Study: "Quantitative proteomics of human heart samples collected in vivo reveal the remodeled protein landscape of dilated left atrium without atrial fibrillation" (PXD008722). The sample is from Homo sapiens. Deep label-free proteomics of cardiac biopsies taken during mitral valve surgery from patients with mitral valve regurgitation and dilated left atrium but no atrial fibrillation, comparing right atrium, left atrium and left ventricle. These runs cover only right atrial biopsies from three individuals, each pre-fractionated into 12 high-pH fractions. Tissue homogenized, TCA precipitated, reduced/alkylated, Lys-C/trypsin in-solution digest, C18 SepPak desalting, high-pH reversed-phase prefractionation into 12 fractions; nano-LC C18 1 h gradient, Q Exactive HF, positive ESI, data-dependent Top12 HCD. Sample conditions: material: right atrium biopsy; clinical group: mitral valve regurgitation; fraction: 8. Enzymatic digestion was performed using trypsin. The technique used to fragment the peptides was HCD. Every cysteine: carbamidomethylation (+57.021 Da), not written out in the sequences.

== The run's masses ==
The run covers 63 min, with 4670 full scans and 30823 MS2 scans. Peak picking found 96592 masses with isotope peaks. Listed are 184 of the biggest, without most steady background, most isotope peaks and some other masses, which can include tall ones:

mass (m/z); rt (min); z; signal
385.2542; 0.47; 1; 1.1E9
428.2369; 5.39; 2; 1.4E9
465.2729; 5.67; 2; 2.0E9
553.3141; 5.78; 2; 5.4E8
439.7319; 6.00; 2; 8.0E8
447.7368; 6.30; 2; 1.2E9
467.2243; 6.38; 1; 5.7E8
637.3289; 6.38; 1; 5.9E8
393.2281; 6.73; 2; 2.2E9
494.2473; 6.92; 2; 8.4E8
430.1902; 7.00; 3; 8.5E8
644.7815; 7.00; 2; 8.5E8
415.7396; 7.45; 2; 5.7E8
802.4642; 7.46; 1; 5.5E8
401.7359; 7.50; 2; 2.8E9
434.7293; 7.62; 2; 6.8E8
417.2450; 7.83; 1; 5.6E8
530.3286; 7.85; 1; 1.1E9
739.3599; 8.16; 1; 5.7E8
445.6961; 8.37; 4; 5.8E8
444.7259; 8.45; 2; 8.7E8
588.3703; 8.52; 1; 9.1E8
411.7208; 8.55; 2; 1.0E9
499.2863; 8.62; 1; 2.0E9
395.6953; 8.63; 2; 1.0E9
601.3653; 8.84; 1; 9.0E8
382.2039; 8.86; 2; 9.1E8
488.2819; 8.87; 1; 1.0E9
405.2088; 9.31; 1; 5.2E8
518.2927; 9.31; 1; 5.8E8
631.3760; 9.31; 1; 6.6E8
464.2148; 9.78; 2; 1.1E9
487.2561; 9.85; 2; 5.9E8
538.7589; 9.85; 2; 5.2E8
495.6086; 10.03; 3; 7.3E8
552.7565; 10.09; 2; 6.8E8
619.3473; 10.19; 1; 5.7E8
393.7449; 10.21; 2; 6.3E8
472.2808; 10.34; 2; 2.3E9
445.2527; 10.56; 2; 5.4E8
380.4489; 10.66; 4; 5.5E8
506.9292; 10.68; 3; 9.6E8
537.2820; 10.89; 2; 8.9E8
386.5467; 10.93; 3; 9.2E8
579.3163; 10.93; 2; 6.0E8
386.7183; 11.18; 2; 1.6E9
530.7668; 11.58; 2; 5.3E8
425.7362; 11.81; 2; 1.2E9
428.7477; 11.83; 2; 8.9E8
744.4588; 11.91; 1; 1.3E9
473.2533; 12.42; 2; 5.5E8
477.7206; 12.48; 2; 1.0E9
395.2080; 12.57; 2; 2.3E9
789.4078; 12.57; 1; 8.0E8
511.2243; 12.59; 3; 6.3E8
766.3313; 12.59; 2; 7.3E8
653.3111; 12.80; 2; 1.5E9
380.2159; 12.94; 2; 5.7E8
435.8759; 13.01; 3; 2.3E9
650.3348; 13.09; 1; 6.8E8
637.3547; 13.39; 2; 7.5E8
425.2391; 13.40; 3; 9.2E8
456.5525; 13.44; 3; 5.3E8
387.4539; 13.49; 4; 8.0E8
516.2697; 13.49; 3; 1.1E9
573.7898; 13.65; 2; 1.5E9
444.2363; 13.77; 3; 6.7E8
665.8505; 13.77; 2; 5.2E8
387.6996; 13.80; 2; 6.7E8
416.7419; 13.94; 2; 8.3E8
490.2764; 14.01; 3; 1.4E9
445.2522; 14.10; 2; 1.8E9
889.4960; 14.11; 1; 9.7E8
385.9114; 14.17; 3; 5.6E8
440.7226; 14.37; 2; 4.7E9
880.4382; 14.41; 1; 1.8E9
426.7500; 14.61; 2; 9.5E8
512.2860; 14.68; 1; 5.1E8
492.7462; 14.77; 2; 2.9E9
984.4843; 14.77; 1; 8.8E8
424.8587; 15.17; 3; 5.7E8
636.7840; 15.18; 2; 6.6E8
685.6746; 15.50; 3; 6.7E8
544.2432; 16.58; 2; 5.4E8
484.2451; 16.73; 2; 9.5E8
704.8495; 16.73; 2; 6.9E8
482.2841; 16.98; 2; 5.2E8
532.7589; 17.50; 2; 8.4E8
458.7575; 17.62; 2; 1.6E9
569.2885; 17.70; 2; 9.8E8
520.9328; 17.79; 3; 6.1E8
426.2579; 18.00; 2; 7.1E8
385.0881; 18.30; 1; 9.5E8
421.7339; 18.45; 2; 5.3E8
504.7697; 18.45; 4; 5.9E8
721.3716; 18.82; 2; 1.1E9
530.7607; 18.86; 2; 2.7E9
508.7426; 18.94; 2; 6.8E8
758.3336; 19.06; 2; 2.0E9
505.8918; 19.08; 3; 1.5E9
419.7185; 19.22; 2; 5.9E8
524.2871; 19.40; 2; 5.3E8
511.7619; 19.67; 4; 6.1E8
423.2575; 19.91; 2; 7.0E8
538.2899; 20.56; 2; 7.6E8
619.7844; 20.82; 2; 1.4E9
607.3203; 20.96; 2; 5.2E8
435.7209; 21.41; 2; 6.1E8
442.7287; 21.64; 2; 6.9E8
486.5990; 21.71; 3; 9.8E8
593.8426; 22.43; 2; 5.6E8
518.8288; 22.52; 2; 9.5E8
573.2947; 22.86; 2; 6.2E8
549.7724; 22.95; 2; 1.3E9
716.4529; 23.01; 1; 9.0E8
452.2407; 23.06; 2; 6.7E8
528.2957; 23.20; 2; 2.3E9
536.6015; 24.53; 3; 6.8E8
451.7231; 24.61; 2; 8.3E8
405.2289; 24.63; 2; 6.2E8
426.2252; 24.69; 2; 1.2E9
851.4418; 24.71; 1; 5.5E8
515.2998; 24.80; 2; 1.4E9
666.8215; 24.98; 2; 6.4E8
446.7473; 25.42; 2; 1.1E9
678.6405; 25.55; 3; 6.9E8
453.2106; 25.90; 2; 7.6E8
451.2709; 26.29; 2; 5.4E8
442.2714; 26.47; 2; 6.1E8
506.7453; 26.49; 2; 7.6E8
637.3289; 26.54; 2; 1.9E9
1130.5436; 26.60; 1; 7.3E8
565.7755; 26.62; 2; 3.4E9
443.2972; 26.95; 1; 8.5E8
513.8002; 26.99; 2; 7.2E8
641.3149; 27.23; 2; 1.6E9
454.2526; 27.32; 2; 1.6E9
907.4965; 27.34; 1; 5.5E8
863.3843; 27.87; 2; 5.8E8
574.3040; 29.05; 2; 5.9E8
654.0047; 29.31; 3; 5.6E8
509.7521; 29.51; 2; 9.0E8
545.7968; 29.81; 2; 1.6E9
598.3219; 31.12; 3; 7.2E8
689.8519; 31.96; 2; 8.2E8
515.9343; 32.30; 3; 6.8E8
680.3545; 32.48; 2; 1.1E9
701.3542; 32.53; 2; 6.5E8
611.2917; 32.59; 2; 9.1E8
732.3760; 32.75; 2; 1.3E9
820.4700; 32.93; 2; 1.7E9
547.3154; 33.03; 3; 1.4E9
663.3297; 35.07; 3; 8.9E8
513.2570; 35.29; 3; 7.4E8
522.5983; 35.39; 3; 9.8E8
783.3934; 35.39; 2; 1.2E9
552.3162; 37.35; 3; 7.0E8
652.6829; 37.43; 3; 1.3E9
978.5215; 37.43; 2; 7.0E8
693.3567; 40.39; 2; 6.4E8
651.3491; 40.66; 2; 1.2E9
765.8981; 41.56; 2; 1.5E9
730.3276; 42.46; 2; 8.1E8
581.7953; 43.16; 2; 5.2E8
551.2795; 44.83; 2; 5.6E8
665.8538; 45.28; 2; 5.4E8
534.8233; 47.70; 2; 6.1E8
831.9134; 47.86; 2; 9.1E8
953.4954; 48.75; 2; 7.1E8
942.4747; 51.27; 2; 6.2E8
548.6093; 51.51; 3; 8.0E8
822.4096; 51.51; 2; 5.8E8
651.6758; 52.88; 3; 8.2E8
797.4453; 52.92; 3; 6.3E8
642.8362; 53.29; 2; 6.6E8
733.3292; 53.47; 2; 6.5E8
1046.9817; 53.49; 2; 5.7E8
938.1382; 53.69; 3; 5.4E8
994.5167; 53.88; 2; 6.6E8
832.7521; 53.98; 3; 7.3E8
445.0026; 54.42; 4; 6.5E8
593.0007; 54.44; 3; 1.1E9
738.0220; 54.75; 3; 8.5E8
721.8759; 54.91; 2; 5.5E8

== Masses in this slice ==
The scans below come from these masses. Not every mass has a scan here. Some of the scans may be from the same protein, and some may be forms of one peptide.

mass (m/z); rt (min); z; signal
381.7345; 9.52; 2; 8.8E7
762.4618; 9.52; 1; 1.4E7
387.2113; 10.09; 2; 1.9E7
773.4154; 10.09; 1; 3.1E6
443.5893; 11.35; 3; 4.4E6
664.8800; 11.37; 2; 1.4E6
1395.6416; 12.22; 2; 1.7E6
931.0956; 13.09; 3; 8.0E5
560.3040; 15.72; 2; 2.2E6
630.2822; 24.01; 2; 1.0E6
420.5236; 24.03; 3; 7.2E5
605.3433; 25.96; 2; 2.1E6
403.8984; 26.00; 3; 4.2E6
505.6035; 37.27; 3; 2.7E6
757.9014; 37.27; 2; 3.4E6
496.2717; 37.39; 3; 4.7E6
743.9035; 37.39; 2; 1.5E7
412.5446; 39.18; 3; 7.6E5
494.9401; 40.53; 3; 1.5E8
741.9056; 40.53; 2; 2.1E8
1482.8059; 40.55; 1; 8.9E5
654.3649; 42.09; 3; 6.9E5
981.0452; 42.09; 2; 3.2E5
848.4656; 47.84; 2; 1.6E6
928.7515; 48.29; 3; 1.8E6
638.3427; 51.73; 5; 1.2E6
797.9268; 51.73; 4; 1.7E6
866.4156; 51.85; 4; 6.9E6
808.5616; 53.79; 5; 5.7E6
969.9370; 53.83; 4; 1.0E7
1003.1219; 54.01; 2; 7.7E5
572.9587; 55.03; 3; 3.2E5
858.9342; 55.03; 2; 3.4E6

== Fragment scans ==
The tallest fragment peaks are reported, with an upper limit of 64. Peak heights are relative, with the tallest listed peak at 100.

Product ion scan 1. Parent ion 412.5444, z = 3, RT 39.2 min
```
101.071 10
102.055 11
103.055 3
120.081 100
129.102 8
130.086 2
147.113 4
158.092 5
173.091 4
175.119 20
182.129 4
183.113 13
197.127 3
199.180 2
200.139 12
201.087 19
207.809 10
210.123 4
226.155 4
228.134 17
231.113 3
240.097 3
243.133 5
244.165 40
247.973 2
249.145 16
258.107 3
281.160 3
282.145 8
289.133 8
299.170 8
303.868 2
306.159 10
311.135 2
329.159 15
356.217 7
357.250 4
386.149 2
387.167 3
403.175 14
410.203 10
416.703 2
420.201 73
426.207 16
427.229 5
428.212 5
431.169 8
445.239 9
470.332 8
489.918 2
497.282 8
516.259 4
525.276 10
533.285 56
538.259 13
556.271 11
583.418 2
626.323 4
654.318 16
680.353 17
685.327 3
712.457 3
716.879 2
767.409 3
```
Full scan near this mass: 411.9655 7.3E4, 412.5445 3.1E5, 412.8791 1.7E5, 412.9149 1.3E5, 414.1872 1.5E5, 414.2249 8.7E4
Peak assignments: 120.081 (imm F); 420.201 (y3); 533.285 (y4); 175.119 (y1); 201.087 (internal AE); 228.134 (b2); 680.353 (y5); 403.175 (y3-NH3); 538.259 (b5-H2O); 200.139 (a2); 556.271 (b5); 102.055 (imm E); 306.159 (y2); 101.071 (a1); 410.203 (b4-H2O); 299.170 (b3); 282.145 (b3-NH3); 289.133 (y2-NH3); 428.212 (b4); 158.092 (y1-NH3); 210.123 (b2-H2O); 516.259 (y4-NH3); 173.091 (internal AE-CO); 240.097 (internal EQ-H2O); 258.107 (internal EQ); 281.160 (b3-H2O); 685.327 (b6-H2O)
Sequences that fit:
1. QVAEQFLNMR: 0.99

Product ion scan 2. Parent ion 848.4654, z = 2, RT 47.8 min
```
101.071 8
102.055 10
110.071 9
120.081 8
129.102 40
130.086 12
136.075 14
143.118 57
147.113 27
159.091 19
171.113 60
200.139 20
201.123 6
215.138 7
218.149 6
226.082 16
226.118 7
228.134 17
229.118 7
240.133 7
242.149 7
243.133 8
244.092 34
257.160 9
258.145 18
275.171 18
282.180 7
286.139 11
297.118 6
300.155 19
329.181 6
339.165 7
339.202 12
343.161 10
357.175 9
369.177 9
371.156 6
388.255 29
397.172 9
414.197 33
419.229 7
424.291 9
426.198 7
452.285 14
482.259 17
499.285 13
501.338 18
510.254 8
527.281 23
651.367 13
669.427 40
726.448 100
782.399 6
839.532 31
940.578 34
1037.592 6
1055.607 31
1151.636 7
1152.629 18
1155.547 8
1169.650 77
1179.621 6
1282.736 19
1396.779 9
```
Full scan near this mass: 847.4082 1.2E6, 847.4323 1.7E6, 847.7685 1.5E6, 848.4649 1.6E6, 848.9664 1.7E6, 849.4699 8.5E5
Peak assignments: 726.448 (y7); 1169.650 (y11); 171.113 (b2); 143.118 (a2); 669.427 (y6); 129.102 (y1-H2O); 244.092 (internal EN); 940.578 (y9); 414.197 (b4); 839.532 (y8); 1055.607 (y10); 388.255 (y3); 147.113 (y1); 527.281 (b5); 200.139 (internal NI-CO); 300.155 (b3); 1282.736 (y12); 1152.629 (y11-NH3); 501.338 (y4); 258.145 (y2-NH3); 275.171 (y2); 228.134 (internal NI); 226.082 (internal EN-H2O); 499.285 (a5); 130.086 (y1-NH3); 339.202 (internal LGPA); 102.055 (imm E); 343.161 (internal VEN); 257.160 (y2-H2O); 357.175 (internal ENI); 1396.779 (y13); 397.172 (b4-NH3); 101.071 (imm Q); 510.254 (b5-NH3); 1151.636 (y11-H2O); 229.118 (internal VE); 242.149 (internal LQ); 215.138 (internal TL); 282.180 (internal PAL); 226.118 (internal GPA); 339.165 (internal ENI-H2O); 201.123 (internal VE-CO); 1037.592 (y10-H2O)
Sequences that fit:
1. AVENINN(deam)TLGPALLQK: 0.98

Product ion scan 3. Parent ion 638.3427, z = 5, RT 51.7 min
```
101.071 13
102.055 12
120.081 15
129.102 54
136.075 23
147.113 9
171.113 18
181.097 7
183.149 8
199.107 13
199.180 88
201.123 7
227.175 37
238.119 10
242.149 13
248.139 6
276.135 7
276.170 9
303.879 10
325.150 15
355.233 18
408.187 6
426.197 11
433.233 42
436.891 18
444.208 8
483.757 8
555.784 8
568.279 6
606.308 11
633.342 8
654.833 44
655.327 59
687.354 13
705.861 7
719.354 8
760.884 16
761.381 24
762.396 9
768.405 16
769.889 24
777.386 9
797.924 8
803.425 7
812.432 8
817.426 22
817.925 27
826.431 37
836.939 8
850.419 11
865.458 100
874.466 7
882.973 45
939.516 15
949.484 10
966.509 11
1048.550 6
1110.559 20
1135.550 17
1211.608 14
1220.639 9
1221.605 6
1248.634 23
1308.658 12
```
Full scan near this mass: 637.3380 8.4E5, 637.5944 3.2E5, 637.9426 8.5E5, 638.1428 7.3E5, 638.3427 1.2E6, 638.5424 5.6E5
Peak assignments: 865.458 (y7); 199.180 (a2); 655.327 (y5); 129.102 (y1-H2O); 882.973 (b15++); 654.833 (y12++); 433.233 (y7++); 227.175 (b2); 136.075 (imm Y); 1110.559 (y10); 436.891 (y12+++); 355.233 (b3); 171.113 (internal LG); 768.405 (y6); 939.516 (b16++); 120.081 (imm F); 1211.608 (y11); 242.149 (internal IQ); 101.071 (imm Q); 199.107 (internal PT); 1308.658 (y12); 606.308 (y11++); 966.509 (y8); 949.484 (y8-NH3); 147.113 (y1); 276.170 (internal FK); 483.757 (y8++); 444.208 (internal PTGST); 719.354 (internal PLGCYK); 555.784 (y10++); 797.924 (b13++); 181.097 (internal PT-H2O); 874.466 (b15-NH3++); 276.135 (internal QF); 248.139 (internal QF-CO); 1221.605 (y22-NH3++)
Sequences that fit:
1. IIQFKPGQDRYFTLGLPTGSTPLGCYKK as its M+2 isotope: 0.90

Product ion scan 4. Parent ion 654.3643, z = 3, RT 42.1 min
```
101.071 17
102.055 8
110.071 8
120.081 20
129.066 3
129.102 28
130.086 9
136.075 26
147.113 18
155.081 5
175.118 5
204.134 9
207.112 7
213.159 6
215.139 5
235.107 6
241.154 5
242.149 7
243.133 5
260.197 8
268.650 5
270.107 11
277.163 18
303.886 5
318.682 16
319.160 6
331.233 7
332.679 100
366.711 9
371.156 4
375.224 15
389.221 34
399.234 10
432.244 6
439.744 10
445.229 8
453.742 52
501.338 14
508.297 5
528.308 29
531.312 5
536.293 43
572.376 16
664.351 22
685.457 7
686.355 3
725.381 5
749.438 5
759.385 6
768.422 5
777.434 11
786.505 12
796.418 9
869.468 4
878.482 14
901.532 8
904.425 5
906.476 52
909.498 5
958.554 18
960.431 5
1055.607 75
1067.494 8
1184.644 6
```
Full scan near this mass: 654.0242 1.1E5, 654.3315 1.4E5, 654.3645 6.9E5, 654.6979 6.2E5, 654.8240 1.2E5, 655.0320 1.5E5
Peak assignments: 332.679 (b5++); 1055.607 (y11); 906.476 (b7); 453.742 (b7++); 536.293 (b4); 389.221 (b6++); 528.308 (y11++); 129.102 (y1-H2O); 664.351 (b5); 958.554 (y10); 147.113 (y1); 101.071 (imm Q); 572.376 (y6); 878.482 (a7); 501.338 (y5); 786.505 (y8); 777.434 (b6); 270.107 (internal PGD); 399.234 (b3); 130.086 (y1-NH3); 102.055 (imm E); 260.197 (y2); 110.071 (imm H); 901.532 (y9); 445.229 (b7-NH3++); 242.149 (internal QL); 685.457 (y7); 331.233 (y3); 1184.644 (y12); 759.385 (b14++); 749.438 (a6); 155.081 (internal PG); 508.297 (a4); 215.139 (internal TL); 243.133 (internal LE); 268.650 (b4++); 371.156 (internal PGDT); 129.066 (internal AG); 686.355 (b12-H2O++)
Sequences that fit:
1. RLEHQLEPGDTLAGLALK: 0.99

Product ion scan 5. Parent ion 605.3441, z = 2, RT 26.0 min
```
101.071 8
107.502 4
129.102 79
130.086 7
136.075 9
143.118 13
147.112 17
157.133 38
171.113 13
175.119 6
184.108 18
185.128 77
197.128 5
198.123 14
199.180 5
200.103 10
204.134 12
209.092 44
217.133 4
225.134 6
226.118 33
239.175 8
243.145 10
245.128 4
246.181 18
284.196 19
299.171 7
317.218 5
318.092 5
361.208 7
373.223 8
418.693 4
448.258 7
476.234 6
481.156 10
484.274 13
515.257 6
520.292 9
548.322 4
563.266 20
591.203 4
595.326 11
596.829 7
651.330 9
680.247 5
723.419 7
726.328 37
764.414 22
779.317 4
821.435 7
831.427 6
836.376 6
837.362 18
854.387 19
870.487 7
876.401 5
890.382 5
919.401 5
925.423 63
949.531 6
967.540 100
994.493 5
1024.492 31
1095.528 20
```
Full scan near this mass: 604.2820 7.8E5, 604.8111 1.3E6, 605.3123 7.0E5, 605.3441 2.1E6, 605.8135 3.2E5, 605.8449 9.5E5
Peak assignments: 967.540 (y8); 129.102 (y1-H2O); 226.118 (b2-NH3); 764.414 (internal PFKFML); 147.112 (y1); 484.274 (y8++); 204.134 (y2); 595.326 (y5); 243.145 (b2); 651.330 (internal PFKFM); 520.292 (internal PFKF); 373.223 (internal KPF); 130.086 (y1-NH3); 596.829 (prec-NH3++); 870.487 (y7); 723.419 (y6); 448.258 (y4); 225.134 (b2-H2O); 317.218 (y3); 548.322 (y9++)
Sequences that fit:
1. NKPFKFMLGK: 0.99
Probable co-eluting peptide: IAVAQYSDDVK, 2+, precursor 604.81. Ions: 185.128 (b2); 246.181 (y2); 284.196 (b3); 361.208 (y3); 476.234 (y4); 563.266 (y5); 726.328 (y6); 854.387 (y7); 925.423 (y8); 1024.492 (y9); 1095.528 (y10)

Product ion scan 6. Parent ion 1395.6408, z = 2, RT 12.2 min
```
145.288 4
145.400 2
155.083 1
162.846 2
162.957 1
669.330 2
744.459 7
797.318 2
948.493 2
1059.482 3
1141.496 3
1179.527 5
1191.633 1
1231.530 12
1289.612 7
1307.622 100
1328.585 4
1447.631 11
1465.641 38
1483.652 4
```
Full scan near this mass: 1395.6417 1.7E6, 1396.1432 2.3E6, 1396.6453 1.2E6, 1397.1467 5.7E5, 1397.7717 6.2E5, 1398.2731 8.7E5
Peak assignments: none made
Sequences that fit: no peptide assigned

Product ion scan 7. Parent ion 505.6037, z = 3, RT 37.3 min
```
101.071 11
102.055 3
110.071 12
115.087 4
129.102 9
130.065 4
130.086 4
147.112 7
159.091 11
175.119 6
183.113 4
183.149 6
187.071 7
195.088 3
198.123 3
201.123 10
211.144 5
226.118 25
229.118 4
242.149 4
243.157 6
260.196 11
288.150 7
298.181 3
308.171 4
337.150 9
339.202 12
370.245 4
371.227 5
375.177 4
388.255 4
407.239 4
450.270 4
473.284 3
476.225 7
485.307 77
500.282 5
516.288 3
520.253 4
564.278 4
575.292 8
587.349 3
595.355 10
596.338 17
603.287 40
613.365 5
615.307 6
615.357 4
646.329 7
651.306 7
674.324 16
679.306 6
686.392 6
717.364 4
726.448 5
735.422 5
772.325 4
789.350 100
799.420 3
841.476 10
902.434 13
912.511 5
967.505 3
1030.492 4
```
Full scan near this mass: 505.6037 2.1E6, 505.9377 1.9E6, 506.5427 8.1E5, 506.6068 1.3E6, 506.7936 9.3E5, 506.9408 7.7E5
Peak assignments: 789.350 (b6); 485.307 (y4); 603.287 (b4); 226.118 (internal QP); 596.338 (y5-NH3); 674.324 (b5); 902.434 (b7); 339.202 (internal LQP); 159.091 (imm W); 101.071 (imm Q); 260.196 (y2); 201.123 (internal EV-CO); 841.476 (y7); 129.102 (y1-H2O); 575.292 (a4); 187.071 (internal AD); 476.225 (a3); 147.112 (y1); 646.329 (a5); 243.157 (y4++); 912.511 (y8); 726.448 (y6); 371.227 (y3-NH3); 613.365 (y5); 242.149 (internal LQ); 564.278 (b9++); 772.325 (b6-NH3); 375.177 (b2); 388.255 (y3); 130.086 (y1-NH3); 1030.492 (b8); 370.245 (y3-H2O); 229.118 (internal EV); 198.123 (internal QP-CO); 102.055 (imm E)
Sequences that fit:
1. RW(diox)EVADLQPQLK: 0.85

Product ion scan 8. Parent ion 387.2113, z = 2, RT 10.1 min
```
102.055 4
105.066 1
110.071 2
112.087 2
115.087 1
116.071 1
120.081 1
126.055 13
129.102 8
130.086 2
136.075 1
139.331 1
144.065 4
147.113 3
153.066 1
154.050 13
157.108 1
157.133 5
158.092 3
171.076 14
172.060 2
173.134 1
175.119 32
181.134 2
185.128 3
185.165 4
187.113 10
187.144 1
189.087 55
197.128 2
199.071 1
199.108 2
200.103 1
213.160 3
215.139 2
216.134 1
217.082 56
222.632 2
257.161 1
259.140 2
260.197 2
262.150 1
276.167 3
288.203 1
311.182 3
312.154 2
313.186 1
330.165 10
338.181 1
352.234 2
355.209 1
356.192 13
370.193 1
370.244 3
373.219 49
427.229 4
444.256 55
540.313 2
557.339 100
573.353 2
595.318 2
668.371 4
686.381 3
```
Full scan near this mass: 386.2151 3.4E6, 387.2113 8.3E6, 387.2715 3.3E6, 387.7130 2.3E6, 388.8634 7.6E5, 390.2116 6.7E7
Peak assignments: 557.339 (y5); 217.082 (b2); 444.256 (y4); 189.087 (a2); 373.219 (y3); 175.119 (y1); 356.192 (y3-NH3); 330.165 (b3); 157.133 (internal LA-CO); 668.371 (y6-H2O); 427.229 (y4-NH3); 102.055 (imm E); 185.128 (internal LA); 158.092 (y1-NH3); 686.381 (y6); 276.167 (y2); 199.108 (internal PT); 112.087 (imm R-NH3); 259.140 (y2-NH3); 312.154 (b3-H2O); 222.632 (y4++); 540.313 (y5-NH3); 355.209 (y3-H2O); 199.071 (b2-H2O); 157.108 (y1-H2O)
Sequences that fit:
1. SELAPTR: 0.90
2. SEIAPTR: 0.10

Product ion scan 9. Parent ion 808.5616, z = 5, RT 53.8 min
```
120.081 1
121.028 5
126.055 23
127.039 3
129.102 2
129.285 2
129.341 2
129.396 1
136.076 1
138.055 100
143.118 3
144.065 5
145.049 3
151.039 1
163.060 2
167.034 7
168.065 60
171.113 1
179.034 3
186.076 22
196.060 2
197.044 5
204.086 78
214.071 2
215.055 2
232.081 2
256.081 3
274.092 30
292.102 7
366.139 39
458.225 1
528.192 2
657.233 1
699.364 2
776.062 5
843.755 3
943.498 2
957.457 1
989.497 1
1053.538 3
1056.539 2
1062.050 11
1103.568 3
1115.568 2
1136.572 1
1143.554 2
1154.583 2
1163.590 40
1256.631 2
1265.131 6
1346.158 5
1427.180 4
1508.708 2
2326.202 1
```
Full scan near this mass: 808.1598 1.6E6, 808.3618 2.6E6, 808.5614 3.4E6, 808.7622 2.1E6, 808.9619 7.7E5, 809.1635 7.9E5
Peak assignments: 138.055 (HexNAc fragment oxonium); 204.086 (HexNAc oxonium); 168.065 (HexNAc-2H2O oxonium); 1163.590 (Y1++); 366.139 (HexHexNAc oxonium); 274.092 (NeuAc-H2O oxonium); 186.076 (HexNAc-H2O oxonium); 1062.050 (Y0++); 292.102 (NeuAc oxonium); 1265.131 (Y2++); 144.065 (HexNAc fragment oxonium); 776.062 (Y1+++); 1346.158 (Y3++); 1427.180 (Y4++); 843.755 (Y2+++); 528.192 (Hex2HexNAc oxonium); 129.102 (y1-H2O); 699.364 (b6); 1256.631 (b11); 1143.554 (b10); 2326.202 (Y1); 657.233 (HexHexNAcNeuAc oxonium); 458.225 (b4)
Sequences that fit:
1. VDKDLQSLEDILHQVEN(HexNAc4Hex5NeuAc1)K as its M+2 isotope: 0.90

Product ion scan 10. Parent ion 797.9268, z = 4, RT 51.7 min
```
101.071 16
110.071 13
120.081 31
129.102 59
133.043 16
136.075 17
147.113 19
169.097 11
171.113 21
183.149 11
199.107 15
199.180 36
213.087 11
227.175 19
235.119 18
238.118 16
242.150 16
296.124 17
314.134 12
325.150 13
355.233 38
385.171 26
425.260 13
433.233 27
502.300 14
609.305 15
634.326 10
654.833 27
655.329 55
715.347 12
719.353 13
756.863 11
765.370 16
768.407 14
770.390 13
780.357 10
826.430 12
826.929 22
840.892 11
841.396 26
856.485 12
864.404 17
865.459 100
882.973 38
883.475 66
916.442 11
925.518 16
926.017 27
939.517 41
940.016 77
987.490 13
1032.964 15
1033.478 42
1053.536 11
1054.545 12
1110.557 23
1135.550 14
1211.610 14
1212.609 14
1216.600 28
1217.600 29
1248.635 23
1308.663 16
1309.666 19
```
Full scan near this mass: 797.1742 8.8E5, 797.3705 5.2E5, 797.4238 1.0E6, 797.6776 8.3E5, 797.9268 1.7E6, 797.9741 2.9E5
Peak assignments: 865.459 (y7); 940.016 (b16++ isotope); 883.475 (b15++ isotope); 129.102 (y1-H2O); 655.329 (y5); 939.517 (b16++); 355.233 (b3); 882.973 (b15++); 199.180 (a2); 120.081 (imm F); 654.833 (y12++); 433.233 (y7++); 1110.557 (y10); 147.113 (y1); 1309.666 (y12 isotope); 227.175 (b2); 136.075 (imm Y); 133.043 (imm C(cam)); 1308.663 (y12); 101.071 (imm Q); 768.407 (y6); 502.300 (b4); 1212.609 (y11 isotope); 1211.610 (y11); 719.353 (internal PLGCYK); 1054.545 (y9 isotope); 1053.536 (y9)
Sequences that fit:
1. IIQFKPGQDRYFTLGLPTGSTPLGCYKK as its M+3 isotope: 0.90

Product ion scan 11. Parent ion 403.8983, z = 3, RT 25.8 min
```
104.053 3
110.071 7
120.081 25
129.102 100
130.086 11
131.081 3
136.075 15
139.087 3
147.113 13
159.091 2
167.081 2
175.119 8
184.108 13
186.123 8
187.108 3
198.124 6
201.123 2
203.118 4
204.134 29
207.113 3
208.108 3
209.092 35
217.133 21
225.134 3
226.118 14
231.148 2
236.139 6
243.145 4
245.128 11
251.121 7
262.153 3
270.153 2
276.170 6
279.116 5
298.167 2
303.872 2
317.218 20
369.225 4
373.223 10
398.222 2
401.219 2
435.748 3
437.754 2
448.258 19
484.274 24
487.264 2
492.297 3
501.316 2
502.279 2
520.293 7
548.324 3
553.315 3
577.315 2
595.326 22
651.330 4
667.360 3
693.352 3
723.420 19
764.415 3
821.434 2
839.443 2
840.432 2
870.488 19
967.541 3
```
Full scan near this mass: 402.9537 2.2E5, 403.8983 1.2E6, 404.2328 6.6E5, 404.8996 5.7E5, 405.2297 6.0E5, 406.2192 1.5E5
The same neutral mass as scan 5, in a different charge state and at about the same time. Recurring here: that scan's y3, y4, y5, y6, y7, y8, y8++ and y9++.
Peak assignments: 129.102 (y1-H2O); 204.134 (y2); 120.081 (imm F); 484.274 (y8++); 595.326 (y5); 217.133 (internal PF-CO); 317.218 (y3); 870.488 (y7); 723.420 (y6); 448.258 (y4); 226.118 (b2-NH3); 147.113 (y1); 130.086 (y1-NH3); 245.128 (internal PF); 373.223 (internal KPF); 186.123 (y2-H2O); 251.121 (internal FM-CO); 520.293 (internal PFKF); 276.170 (internal FK); 279.116 (internal FM); 243.145 (b2); 651.330 (internal PFKFM); 435.748 (y7++); 104.053 (imm M); 764.415 (internal PFKFML); 187.108 (y2-NH3); 225.134 (b2-H2O); 548.324 (y9++); 967.541 (y8); 398.222 (prec-NH3+++); 487.264 (b4); 298.167 (y5++); 501.316 (internal KPFK)
Sequences that fit:
1. NKPFKFMLGK: 0.99

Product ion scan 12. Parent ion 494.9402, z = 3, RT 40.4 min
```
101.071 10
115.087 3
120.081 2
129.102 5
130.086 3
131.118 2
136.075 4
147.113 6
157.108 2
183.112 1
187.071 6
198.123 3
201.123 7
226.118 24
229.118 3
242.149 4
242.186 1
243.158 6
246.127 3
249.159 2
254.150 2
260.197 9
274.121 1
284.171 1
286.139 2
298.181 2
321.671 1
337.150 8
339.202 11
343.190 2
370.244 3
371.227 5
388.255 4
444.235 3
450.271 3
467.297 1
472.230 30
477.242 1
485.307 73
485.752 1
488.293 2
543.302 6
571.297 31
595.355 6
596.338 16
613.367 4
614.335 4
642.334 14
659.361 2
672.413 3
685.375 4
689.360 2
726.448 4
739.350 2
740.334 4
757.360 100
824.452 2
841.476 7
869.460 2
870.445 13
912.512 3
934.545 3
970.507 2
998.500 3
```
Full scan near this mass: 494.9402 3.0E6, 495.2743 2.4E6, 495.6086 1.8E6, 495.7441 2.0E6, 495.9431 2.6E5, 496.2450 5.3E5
Compared with scan 7, the neutral mass is about 31.99 Da lighter. Recurring here: scan 7's y2, y3, y4, y4++, y5, y6, y7 and y8. Shifted by that mass: that scan's b2 to 343.190, b4 to 571.297, b5 to 642.334, b6 to 757.360, b7 to 870.445.
Peak assignments: 757.360 (b6); 485.307 (y4); 571.297 (b4); 472.230 (b3); 226.118 (internal QP); 596.338 (y5-NH3); 642.334 (b5); 870.445 (b7); 339.202 (internal LQP); 101.071 (imm Q); 260.197 (y2); 841.476 (y7); 201.123 (internal EV-CO); 543.302 (a4); 243.158 (y4++); 187.071 (internal AD); 147.113 (y1); 129.102 (y1-H2O); 371.227 (y3-NH3); 726.448 (y6); 242.149 (internal LQ); 388.255 (y3); 740.334 (b6-NH3); 613.367 (y5); 370.244 (y3-H2O); 198.123 (internal QP-CO); 998.500 (b8); 130.086 (y1-NH3); 444.235 (a3); 912.512 (y8); 229.118 (internal EV); 824.452 (y7-NH3); 343.190 (b2); 970.507 (a8); 286.139 (internal VAD); 739.350 (b6-H2O); 242.186 (y2-H2O); 321.671 (b5++); 467.297 (y4-H2O)
Sequences that fit:
1. RWEVADLQPQLK: 0.99

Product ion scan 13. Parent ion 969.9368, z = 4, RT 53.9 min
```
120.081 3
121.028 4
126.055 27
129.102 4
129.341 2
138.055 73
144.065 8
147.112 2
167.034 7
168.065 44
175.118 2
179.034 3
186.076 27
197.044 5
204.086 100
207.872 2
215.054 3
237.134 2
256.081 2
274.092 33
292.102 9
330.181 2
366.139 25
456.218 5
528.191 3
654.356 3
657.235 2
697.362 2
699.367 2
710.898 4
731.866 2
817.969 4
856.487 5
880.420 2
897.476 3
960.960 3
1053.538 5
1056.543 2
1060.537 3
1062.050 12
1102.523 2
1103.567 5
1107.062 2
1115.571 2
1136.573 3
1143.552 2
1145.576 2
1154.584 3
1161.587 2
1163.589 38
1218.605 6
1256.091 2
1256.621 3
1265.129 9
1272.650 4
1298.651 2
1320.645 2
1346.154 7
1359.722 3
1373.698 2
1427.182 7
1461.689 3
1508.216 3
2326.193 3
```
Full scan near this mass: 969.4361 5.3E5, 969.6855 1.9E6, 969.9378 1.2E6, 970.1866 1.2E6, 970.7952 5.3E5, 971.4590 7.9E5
Peak assignments: 204.086 (HexNAc oxonium); 138.055 (HexNAc fragment oxonium); 168.065 (HexNAc-2H2O oxonium); 1163.589 (Y1++); 274.092 (NeuAc-H2O oxonium); 186.076 (HexNAc-H2O oxonium); 366.139 (HexHexNAc oxonium); 1062.050 (Y0++); 292.102 (NeuAc oxonium); 1265.129 (Y2++); 144.065 (HexNAc fragment oxonium); 1427.182 (Y4++); 1346.154 (Y3++); 129.102 (y1-H2O); 1256.621 (b11); 1508.216 (Y5++); 528.191 (Hex2HexNAc oxonium); 2326.193 (Y1); 657.235 (HexHexNAcNeuAc oxonium); 1143.552 (b10); 699.367 (b6); 147.112 (y1)
Sequences that fit:
1. VDKDLQSLEDILHQVEN(HexNAc4Hex4NeuAc1)K as its M+2 isotope: 0.90

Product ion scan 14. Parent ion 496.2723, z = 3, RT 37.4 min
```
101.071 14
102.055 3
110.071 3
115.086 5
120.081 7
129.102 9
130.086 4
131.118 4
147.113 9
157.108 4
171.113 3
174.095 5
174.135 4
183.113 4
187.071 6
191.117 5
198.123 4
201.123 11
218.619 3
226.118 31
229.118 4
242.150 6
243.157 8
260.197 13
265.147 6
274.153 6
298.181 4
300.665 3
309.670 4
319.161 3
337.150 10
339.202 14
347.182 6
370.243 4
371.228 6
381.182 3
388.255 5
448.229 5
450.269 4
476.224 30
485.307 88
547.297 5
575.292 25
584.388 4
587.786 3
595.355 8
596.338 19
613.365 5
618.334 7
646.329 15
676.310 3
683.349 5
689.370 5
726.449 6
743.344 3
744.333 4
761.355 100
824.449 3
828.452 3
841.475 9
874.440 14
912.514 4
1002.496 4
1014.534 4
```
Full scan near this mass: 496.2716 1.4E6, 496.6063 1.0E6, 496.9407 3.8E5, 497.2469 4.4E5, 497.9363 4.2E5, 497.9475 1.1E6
Against scan 12, this peptide measures about 4.00 Da heavier. The peaks in common include that scan's y2, y3, y4, y4++, y5, y6, y7 and y8. Moved by the same mass: scan 12's b2 to 347.182, b3 to 476.224, b4 to 575.292, b5 to 646.329, b6 to 761.355.
Peak assignments: 761.355 (b6); 485.307 (y4); 226.118 (internal QP); 476.224 (b3); 575.292 (b4); 596.338 (y5-NH3); 646.329 (b5); 339.202 (internal LQP); 874.440 (b7); 101.071 (imm Q); 260.197 (y2); 201.123 (internal EV-CO); 841.475 (y7); 147.113 (y1); 129.102 (y1-H2O); 243.157 (y4++); 618.334 (a5); 371.228 (y3-NH3); 726.449 (y6); 187.071 (internal AD); 242.150 (internal LQ); 347.182 (b2); 613.365 (y5); 547.297 (a4); 448.229 (a3); 388.255 (y3); 174.095 (b2++); 130.086 (y1-NH3); 1002.496 (b8); 198.123 (internal QP-CO); 744.333 (b6-NH3); 912.514 (y8); 229.118 (internal EV); 370.243 (y3-H2O); 743.344 (b6-H2O); 102.055 (imm E); 171.113 (internal VA); 381.182 (b6++); 824.449 (y7-NH3)
Sequences that fit:
1. RW(kyn)EVADLQPQLK: 0.90

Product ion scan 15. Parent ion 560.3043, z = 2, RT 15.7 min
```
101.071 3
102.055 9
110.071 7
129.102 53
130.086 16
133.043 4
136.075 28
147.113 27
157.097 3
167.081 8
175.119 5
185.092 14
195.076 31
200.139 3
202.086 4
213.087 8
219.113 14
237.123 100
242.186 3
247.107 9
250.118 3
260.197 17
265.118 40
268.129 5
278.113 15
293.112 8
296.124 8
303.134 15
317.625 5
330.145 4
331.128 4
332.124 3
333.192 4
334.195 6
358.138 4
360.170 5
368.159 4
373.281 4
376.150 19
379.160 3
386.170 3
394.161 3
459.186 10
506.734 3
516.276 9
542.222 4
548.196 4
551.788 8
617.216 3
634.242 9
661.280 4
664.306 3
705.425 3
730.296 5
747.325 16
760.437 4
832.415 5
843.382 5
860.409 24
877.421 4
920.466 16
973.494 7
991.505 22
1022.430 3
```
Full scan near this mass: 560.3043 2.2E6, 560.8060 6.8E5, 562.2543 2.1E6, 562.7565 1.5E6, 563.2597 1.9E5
Peak assignments: 129.102 (y1-H2O); 147.113 (y1); 860.409 (b7); 991.505 (y8); 260.197 (y2); 130.086 (y1-NH3); 747.325 (b6); 920.466 (y7); 634.242 (b5); 551.788 (prec-NH3++); 973.494 (b8); 317.625 (b5++); 360.170 (b3); 843.382 (b7-NH3); 730.296 (b6-NH3); 832.415 (a7); 760.437 (y6); 133.043 (imm C(cam)); 373.281 (y3); 548.196 (internal CNCL); 200.139 (b2); 617.216 (b5-NH3); 242.186 (y2-H2O)
Sequences that fit:
1. KACNCLLLK: 0.99

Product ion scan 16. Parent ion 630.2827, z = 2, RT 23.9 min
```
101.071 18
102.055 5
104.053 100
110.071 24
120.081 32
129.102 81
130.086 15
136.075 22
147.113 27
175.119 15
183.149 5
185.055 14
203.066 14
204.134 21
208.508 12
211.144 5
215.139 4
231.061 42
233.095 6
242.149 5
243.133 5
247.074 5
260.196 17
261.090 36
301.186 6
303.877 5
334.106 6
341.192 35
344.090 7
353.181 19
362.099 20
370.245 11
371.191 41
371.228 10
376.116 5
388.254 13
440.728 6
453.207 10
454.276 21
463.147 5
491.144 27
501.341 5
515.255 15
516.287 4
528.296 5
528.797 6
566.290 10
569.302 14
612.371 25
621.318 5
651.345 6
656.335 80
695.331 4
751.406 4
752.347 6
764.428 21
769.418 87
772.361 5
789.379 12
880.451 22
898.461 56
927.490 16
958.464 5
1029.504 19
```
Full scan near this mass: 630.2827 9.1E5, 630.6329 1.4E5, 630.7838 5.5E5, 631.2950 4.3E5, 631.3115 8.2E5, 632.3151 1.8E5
Peak assignments: 104.053 (imm M); 769.418 (y7); 129.102 (y1-H2O); 656.335 (y6); 898.461 (y8); 231.061 (b2); 261.090 (internal ME); 341.192 (y3); 491.144 (b4); 147.113 (y1); 110.071 (imm H); 880.451 (y8-H2O); 204.134 (y2); 454.276 (y4); 362.099 (b3); 1029.504 (y9); 130.086 (y1-NH3); 515.255 (y9++); 569.302 (y5); 203.066 (a2); 453.207 (internal SDLH); 344.090 (b3-H2O); 233.095 (internal ME-CO); 440.728 (y8-H2O++); 334.106 (a3); 102.055 (imm E); 376.116 (internal DME); 463.147 (a4); 243.133 (internal EL); 247.074 (internal DM); 215.139 (internal EL-CO); 751.406 (y7-H2O)
Sequences that fit:
1. DDMELSDLHGK: 0.99

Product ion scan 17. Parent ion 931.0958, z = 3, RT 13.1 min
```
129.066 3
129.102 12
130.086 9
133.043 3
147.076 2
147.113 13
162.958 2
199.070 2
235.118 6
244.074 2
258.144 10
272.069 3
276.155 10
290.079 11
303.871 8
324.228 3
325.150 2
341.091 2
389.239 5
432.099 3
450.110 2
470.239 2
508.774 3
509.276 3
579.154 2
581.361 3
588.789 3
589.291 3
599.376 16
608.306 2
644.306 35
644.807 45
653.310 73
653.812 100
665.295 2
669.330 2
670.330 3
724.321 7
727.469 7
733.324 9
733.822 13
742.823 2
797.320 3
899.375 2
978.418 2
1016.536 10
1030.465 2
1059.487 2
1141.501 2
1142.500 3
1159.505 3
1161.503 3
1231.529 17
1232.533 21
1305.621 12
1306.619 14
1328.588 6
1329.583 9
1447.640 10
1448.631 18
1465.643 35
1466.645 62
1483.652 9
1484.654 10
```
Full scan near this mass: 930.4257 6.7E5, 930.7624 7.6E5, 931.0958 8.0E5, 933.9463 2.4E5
Peak assignments: none made
Sequences that fit: none found

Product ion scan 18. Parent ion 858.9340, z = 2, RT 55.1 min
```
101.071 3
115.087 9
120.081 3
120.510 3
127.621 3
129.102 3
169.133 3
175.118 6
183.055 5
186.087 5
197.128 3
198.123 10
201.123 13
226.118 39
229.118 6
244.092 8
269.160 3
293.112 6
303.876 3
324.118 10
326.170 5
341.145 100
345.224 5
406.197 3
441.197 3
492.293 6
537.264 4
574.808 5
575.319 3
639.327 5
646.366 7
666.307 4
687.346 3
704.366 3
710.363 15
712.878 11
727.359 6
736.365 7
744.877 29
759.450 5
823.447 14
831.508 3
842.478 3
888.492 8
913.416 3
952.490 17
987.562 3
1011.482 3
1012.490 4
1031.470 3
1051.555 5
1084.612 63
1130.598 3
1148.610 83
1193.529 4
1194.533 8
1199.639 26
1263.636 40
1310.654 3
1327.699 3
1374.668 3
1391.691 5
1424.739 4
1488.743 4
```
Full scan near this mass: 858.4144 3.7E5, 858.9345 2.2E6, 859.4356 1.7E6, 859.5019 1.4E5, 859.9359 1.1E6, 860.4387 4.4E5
Peak assignments: 341.145 (internal PQD); 1148.610 (y10); 1084.612 (y10-CH4SO); 1263.636 (y11); 226.118 (internal PQ); 744.877 (y13++); 1199.639 (y11-CH4SO); 952.490 (y8); 710.363 (y6); 823.447 (y7); 201.123 (a2); 712.878 (y13-CH4SO++); 198.123 (internal PQ-CO); 244.092 (internal QD); 888.492 (y8-CH4SO); 736.365 (y13-NH3++); 646.366 (y6-CH4SO); 175.118 (y1); 229.118 (b2); 492.293 (y4); 345.224 (y3); 1051.555 (y9); 326.170 (b3); 759.450 (y7-CH4SO); 1391.691 (y12); 639.327 (y5); 574.808 (y10++); 666.307 (b6); 537.264 (internal PQDPV); 1488.743 (y13); 1327.699 (y12-CH4SO); 1374.668 (y12-NH3); 197.128 (internal PV); 441.197 (internal DPVE); 101.071 (imm Q); 120.081 (imm F); 169.133 (internal PV-CO); 1130.598 (y10-H2O); 687.346 (y12-H2O++); 987.562 (y9-CH4SO)
Sequences that fit:
1. DLPQDPVELAM(ox)FGLR: 0.99

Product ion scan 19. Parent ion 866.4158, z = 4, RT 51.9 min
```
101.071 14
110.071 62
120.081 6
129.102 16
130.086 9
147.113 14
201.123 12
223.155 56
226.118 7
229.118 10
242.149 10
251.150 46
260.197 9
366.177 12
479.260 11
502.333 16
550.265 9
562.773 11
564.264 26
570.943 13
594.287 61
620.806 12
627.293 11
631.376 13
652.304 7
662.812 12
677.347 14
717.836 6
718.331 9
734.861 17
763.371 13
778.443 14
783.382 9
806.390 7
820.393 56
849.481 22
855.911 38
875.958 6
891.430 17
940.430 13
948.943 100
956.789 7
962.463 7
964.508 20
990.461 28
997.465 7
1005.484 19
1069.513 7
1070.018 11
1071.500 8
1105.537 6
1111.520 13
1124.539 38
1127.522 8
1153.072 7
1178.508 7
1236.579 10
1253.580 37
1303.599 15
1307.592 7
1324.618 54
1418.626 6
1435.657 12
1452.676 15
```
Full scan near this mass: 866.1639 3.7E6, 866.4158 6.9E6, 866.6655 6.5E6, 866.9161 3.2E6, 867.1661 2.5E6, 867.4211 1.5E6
Peak assignments: 948.943 (b18++); 110.071 (imm H); 594.287 (b5); 223.155 (a2); 820.393 (b15++); 1324.618 (y11); 251.150 (b2); 1124.539 (y9); 855.911 (b16++); 1253.580 (y10); 990.461 (b9); 564.264 (b10++); 849.481 (y7); 964.508 (y8); 1005.484 (b19++); 734.861 (b13++); 891.430 (b17++); 129.102 (y1-H2O); 502.333 (y4); 1452.676 (y12); 147.113 (y1); 778.443 (y6); 101.071 (imm Q); 677.347 (b12++); 631.376 (y5); 940.430 (b18-NH3++); 763.371 (b14++); 570.943 (b16+++); 1111.520 (y20++); 662.812 (y11++); 620.806 (b11++); 201.123 (internal ID-CO); 1435.657 (y12-NH3); 366.177 (b3); 1070.018 (b20++ isotope); 479.260 (b4); 562.773 (y9++); 627.293 (y10++); 229.118 (internal ID); 242.149 (internal LQ); 718.331 (y12-NH3++); 130.086 (y1-NH3); 260.197 (y2); 783.382 (y13++); 1127.522 (b10); 956.789 (y26+++); 1069.513 (b20++); 1307.592 (y11-NH3); 997.465 (y18++); 962.463 (a9); 120.081 (imm F); 717.836 (y12-H2O++)
Sequences that fit:
1. HIDIDPNNAHILDGNAADLQAECDAFENKIK as its M+1 isotope: 0.99

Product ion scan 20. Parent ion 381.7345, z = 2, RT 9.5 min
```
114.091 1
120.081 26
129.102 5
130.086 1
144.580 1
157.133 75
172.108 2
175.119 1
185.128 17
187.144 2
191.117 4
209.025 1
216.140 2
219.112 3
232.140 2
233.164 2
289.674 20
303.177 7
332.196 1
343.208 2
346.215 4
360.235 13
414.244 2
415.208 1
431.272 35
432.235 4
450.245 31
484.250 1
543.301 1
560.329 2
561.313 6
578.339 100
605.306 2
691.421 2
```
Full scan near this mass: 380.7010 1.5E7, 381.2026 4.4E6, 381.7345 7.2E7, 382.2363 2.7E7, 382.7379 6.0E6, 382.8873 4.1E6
Peak assignments: 578.339 (y5); 157.133 (a2); 431.272 (y4); 120.081 (imm F); 289.674 (y5++); 185.128 (b2); 360.235 (y3); 561.313 (y5-NH3); 129.102 (y1-H2O); 432.235 (internal FAGR); 191.117 (internal FA-CO); 346.215 (y6++); 219.112 (internal FA); 343.208 (y3-NH3); 414.244 (y4-NH3); 216.140 (y4++); 691.421 (y6); 332.196 (b3); 130.086 (y1-NH3)
Sequences that fit:
1. AIFAGRK: 0.98

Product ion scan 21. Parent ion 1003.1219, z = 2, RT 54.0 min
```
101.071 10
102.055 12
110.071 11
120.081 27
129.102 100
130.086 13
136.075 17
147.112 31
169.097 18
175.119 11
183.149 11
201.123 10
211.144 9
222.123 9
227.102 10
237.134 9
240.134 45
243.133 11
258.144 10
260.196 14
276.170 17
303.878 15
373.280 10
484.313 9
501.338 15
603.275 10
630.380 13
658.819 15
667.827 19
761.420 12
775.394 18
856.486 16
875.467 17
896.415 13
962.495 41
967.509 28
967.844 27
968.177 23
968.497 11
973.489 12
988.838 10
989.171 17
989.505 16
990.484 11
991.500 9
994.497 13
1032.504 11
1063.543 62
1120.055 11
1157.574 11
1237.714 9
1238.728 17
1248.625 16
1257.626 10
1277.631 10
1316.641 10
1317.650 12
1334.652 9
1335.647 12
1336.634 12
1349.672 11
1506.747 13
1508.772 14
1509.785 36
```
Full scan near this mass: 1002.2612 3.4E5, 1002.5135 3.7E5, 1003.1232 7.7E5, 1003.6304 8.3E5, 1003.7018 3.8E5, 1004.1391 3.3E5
Peak assignments: none made
Sequences that fit: none found

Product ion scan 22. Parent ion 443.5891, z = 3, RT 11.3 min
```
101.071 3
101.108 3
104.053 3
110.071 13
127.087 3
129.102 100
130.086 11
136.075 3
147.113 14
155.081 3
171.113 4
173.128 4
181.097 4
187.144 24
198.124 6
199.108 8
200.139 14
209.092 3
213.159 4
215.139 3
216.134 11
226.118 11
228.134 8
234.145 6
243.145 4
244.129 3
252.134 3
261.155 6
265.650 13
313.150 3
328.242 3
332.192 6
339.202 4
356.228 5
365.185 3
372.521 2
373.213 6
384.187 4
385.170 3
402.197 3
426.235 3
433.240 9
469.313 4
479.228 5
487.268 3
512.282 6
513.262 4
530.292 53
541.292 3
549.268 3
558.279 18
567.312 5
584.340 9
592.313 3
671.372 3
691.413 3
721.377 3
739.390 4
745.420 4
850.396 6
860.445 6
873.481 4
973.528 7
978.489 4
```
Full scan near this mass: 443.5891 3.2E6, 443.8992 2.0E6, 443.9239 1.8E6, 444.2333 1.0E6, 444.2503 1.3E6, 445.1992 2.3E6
Peak assignments: 129.102 (y1-H2O); 530.292 (y5); 147.113 (y1); 265.650 (y5++); 130.086 (y1-NH3); 226.118 (b2-NH3); 584.340 (b5); 433.240 (y4); 973.528 (y9); 261.155 (y2); 512.282 (y5-H2O); 332.192 (y3); 373.213 (y7++); 860.445 (y8); 356.228 (b3); 567.312 (b5-NH3); 339.202 (b3-NH3); 243.145 (b2); 513.262 (y5-NH3); 745.420 (y7); 469.313 (b4); 384.187 (internal PTAN); 592.313 (y11-NH3++); 101.108 (a1); 487.268 (y9++); 671.372 (b6); 244.129 (y2-NH3)
Sequences that fit:
1. KNILDSKPTANK: 0.99
Probable co-eluting peptide: TLHKEELNMSK, 3+, precursor 443.90. Ions: 215.139 (b2); 234.145 (y2); 365.185 (y3); 479.228 (y4); 850.396 (y7); 978.489 (y8)

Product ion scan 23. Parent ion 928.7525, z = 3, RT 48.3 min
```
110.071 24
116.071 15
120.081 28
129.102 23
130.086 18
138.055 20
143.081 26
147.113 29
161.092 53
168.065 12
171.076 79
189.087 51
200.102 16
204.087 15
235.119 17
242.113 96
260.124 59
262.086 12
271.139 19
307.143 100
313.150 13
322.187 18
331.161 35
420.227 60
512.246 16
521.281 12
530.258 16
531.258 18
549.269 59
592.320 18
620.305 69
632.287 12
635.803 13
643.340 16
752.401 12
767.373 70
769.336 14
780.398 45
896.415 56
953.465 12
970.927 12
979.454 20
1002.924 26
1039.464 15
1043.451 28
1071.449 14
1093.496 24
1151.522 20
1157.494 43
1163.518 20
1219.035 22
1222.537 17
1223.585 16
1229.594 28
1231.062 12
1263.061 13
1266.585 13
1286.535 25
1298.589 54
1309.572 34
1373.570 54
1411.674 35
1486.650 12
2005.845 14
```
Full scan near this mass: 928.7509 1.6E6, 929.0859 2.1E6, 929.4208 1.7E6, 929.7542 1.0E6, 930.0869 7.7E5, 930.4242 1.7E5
Peak assignments: 307.143 (y2); 242.113 (b3-H2O); 171.076 (b2-H2O); 767.373 (y6); 620.305 (y5); 420.227 (y3); 260.124 (b3); 549.269 (y4); 896.415 (y7); 1373.570 (y11); 1298.589 (b13); 161.092 (a2); 189.087 (b2); 780.398 (b8); 1157.494 (y9); 331.161 (b4); 1411.674 (b14); 1309.572 (y11-CH4SO); 147.113 (y1); 1043.451 (y8); 120.081 (imm F); 143.081 (internal AA); 1002.924 (y17++); 1286.535 (y10); 110.071 (imm H); 1093.496 (y9-CH4SO); 129.102 (y1-H2O); 1219.035 (y21-NH3++); 979.454 (y8-CH4SO); 1163.518 (y20++); 1151.522 (b12); 271.139 (internal AAQ); 531.258 (y4-H2O); 322.187 (internal AIH); 130.086 (y1-NH3); 235.119 (internal HP); 1222.537 (y10-CH4SO); 530.258 (b6); 200.102 (internal AQ); 512.246 (b6-H2O); 643.340 (b7); 1071.449 (y18++); 1263.061 (y22++); 313.150 (b4-H2O); 752.401 (a8); 970.927 (y17-CH4SO++); 632.287 (internal PGCGFL); 262.086 (internal NM(ox)); 1486.650 (y12); 1231.062 (y22-CH4SO++)
Sequences that fit:
1. TSAAQAIHPGCGFLSENM(ox)EFAELCK: 0.99

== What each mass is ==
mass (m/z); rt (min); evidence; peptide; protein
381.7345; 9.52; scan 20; AIFAGRK; ENO3
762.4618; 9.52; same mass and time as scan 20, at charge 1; AIFAGRK; ENO3
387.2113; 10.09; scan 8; SELAPTR; WNK2 (or a close relative)
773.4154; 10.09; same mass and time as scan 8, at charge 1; SELAPTR; WNK2 (or a close relative)
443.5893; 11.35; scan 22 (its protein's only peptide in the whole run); KNILDSKPTANK; CORO1C (rests on one peptide)
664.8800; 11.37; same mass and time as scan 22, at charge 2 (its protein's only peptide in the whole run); KNILDSKPTANK; CORO1C (rests on one peptide)
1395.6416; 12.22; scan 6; unknown; -
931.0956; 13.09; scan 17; unknown; -
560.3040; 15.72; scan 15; KACNCLLLK; ENO3 (or a close relative)
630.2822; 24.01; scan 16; DDMELSDLHGK; PDPR
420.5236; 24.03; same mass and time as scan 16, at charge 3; DDMELSDLHGK; PDPR
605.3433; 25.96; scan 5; NKPFKFMLGK; FKBP1A (or a close relative)
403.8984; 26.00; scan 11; NKPFKFMLGK; FKBP1A (or a close relative)
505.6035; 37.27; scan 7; RW(diox)EVADLQPQLK; UQCRC2
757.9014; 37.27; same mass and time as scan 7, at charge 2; RW(diox)EVADLQPQLK; UQCRC2
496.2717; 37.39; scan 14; RW(kyn)EVADLQPQLK; UQCRC2
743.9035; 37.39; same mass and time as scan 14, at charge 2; RW(kyn)EVADLQPQLK; UQCRC2
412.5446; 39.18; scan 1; QVAEQFLNMR; UQCRC2
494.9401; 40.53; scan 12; RWEVADLQPQLK; UQCRC2
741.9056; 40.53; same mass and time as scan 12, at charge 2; RWEVADLQPQLK; UQCRC2
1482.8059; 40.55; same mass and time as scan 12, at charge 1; RWEVADLQPQLK; UQCRC2
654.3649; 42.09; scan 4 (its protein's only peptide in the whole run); RLEHQLEPGDTLAGLALK; LYSMD1 (rests on one peptide)
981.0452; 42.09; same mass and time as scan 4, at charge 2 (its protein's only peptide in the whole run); RLEHQLEPGDTLAGLALK; LYSMD1 (rests on one peptide)
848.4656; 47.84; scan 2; AVENINN(deam)TLGPALLQK; ENO3
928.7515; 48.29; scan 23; TSAAQAIHPGCGFLSENM(ox)EFAELCK; MCCC1
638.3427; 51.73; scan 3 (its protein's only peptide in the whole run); IIQFKPGQDRYFTLGLPTGSTPLGCYKK as its M+2 isotope; GNPDA2 (rests on one peptide)
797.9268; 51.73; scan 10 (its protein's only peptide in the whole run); IIQFKPGQDRYFTLGLPTGSTPLGCYKK as its M+3 isotope; GNPDA2 (rests on one peptide)
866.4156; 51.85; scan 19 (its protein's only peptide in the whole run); HIDIDPNNAHILDGNAADLQAECDAFENKIK as its M+1 isotope; GNPDA2 (rests on one peptide)
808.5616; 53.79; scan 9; VDKDLQSLEDILHQVEN(HexNAc4Hex5NeuAc1)K as its M+2 isotope; FGG
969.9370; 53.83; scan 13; VDKDLQSLEDILHQVEN(HexNAc4Hex4NeuAc1)K as its M+2 isotope; FGG
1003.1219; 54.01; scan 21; unknown; -
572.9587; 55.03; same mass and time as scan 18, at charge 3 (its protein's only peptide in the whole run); DLPQDPVELAM(ox)FGLR; ECSIT (rests on one peptide)
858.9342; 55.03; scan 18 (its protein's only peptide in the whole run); DLPQDPVELAM(ox)FGLR; ECSIT (rests on one peptide)

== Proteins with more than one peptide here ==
- Scans 1, 7, 12 and 14: 2 peptides of Cytochrome b-c1 complex subunit 2, mitochondrial (UQCRC2, P22695). These scans cover residues 148-159 and 232-241 of its 453 residues.
- Scans 2, 15 and 20: 3 peptides of Beta-enolase (ENO3, P13929). These scans cover residues 65-80, 335-343 and 421-427 of its 434 residues. 1 of the peptides could also come from a close relative.
- Scans 3, 10 and 19: 2 peptides of Glucosamine-6-phosphate deaminase 2 (GNPDA2, Q8TDQ7). These scans cover residues 24-51 and 96-126 of its 276 residues.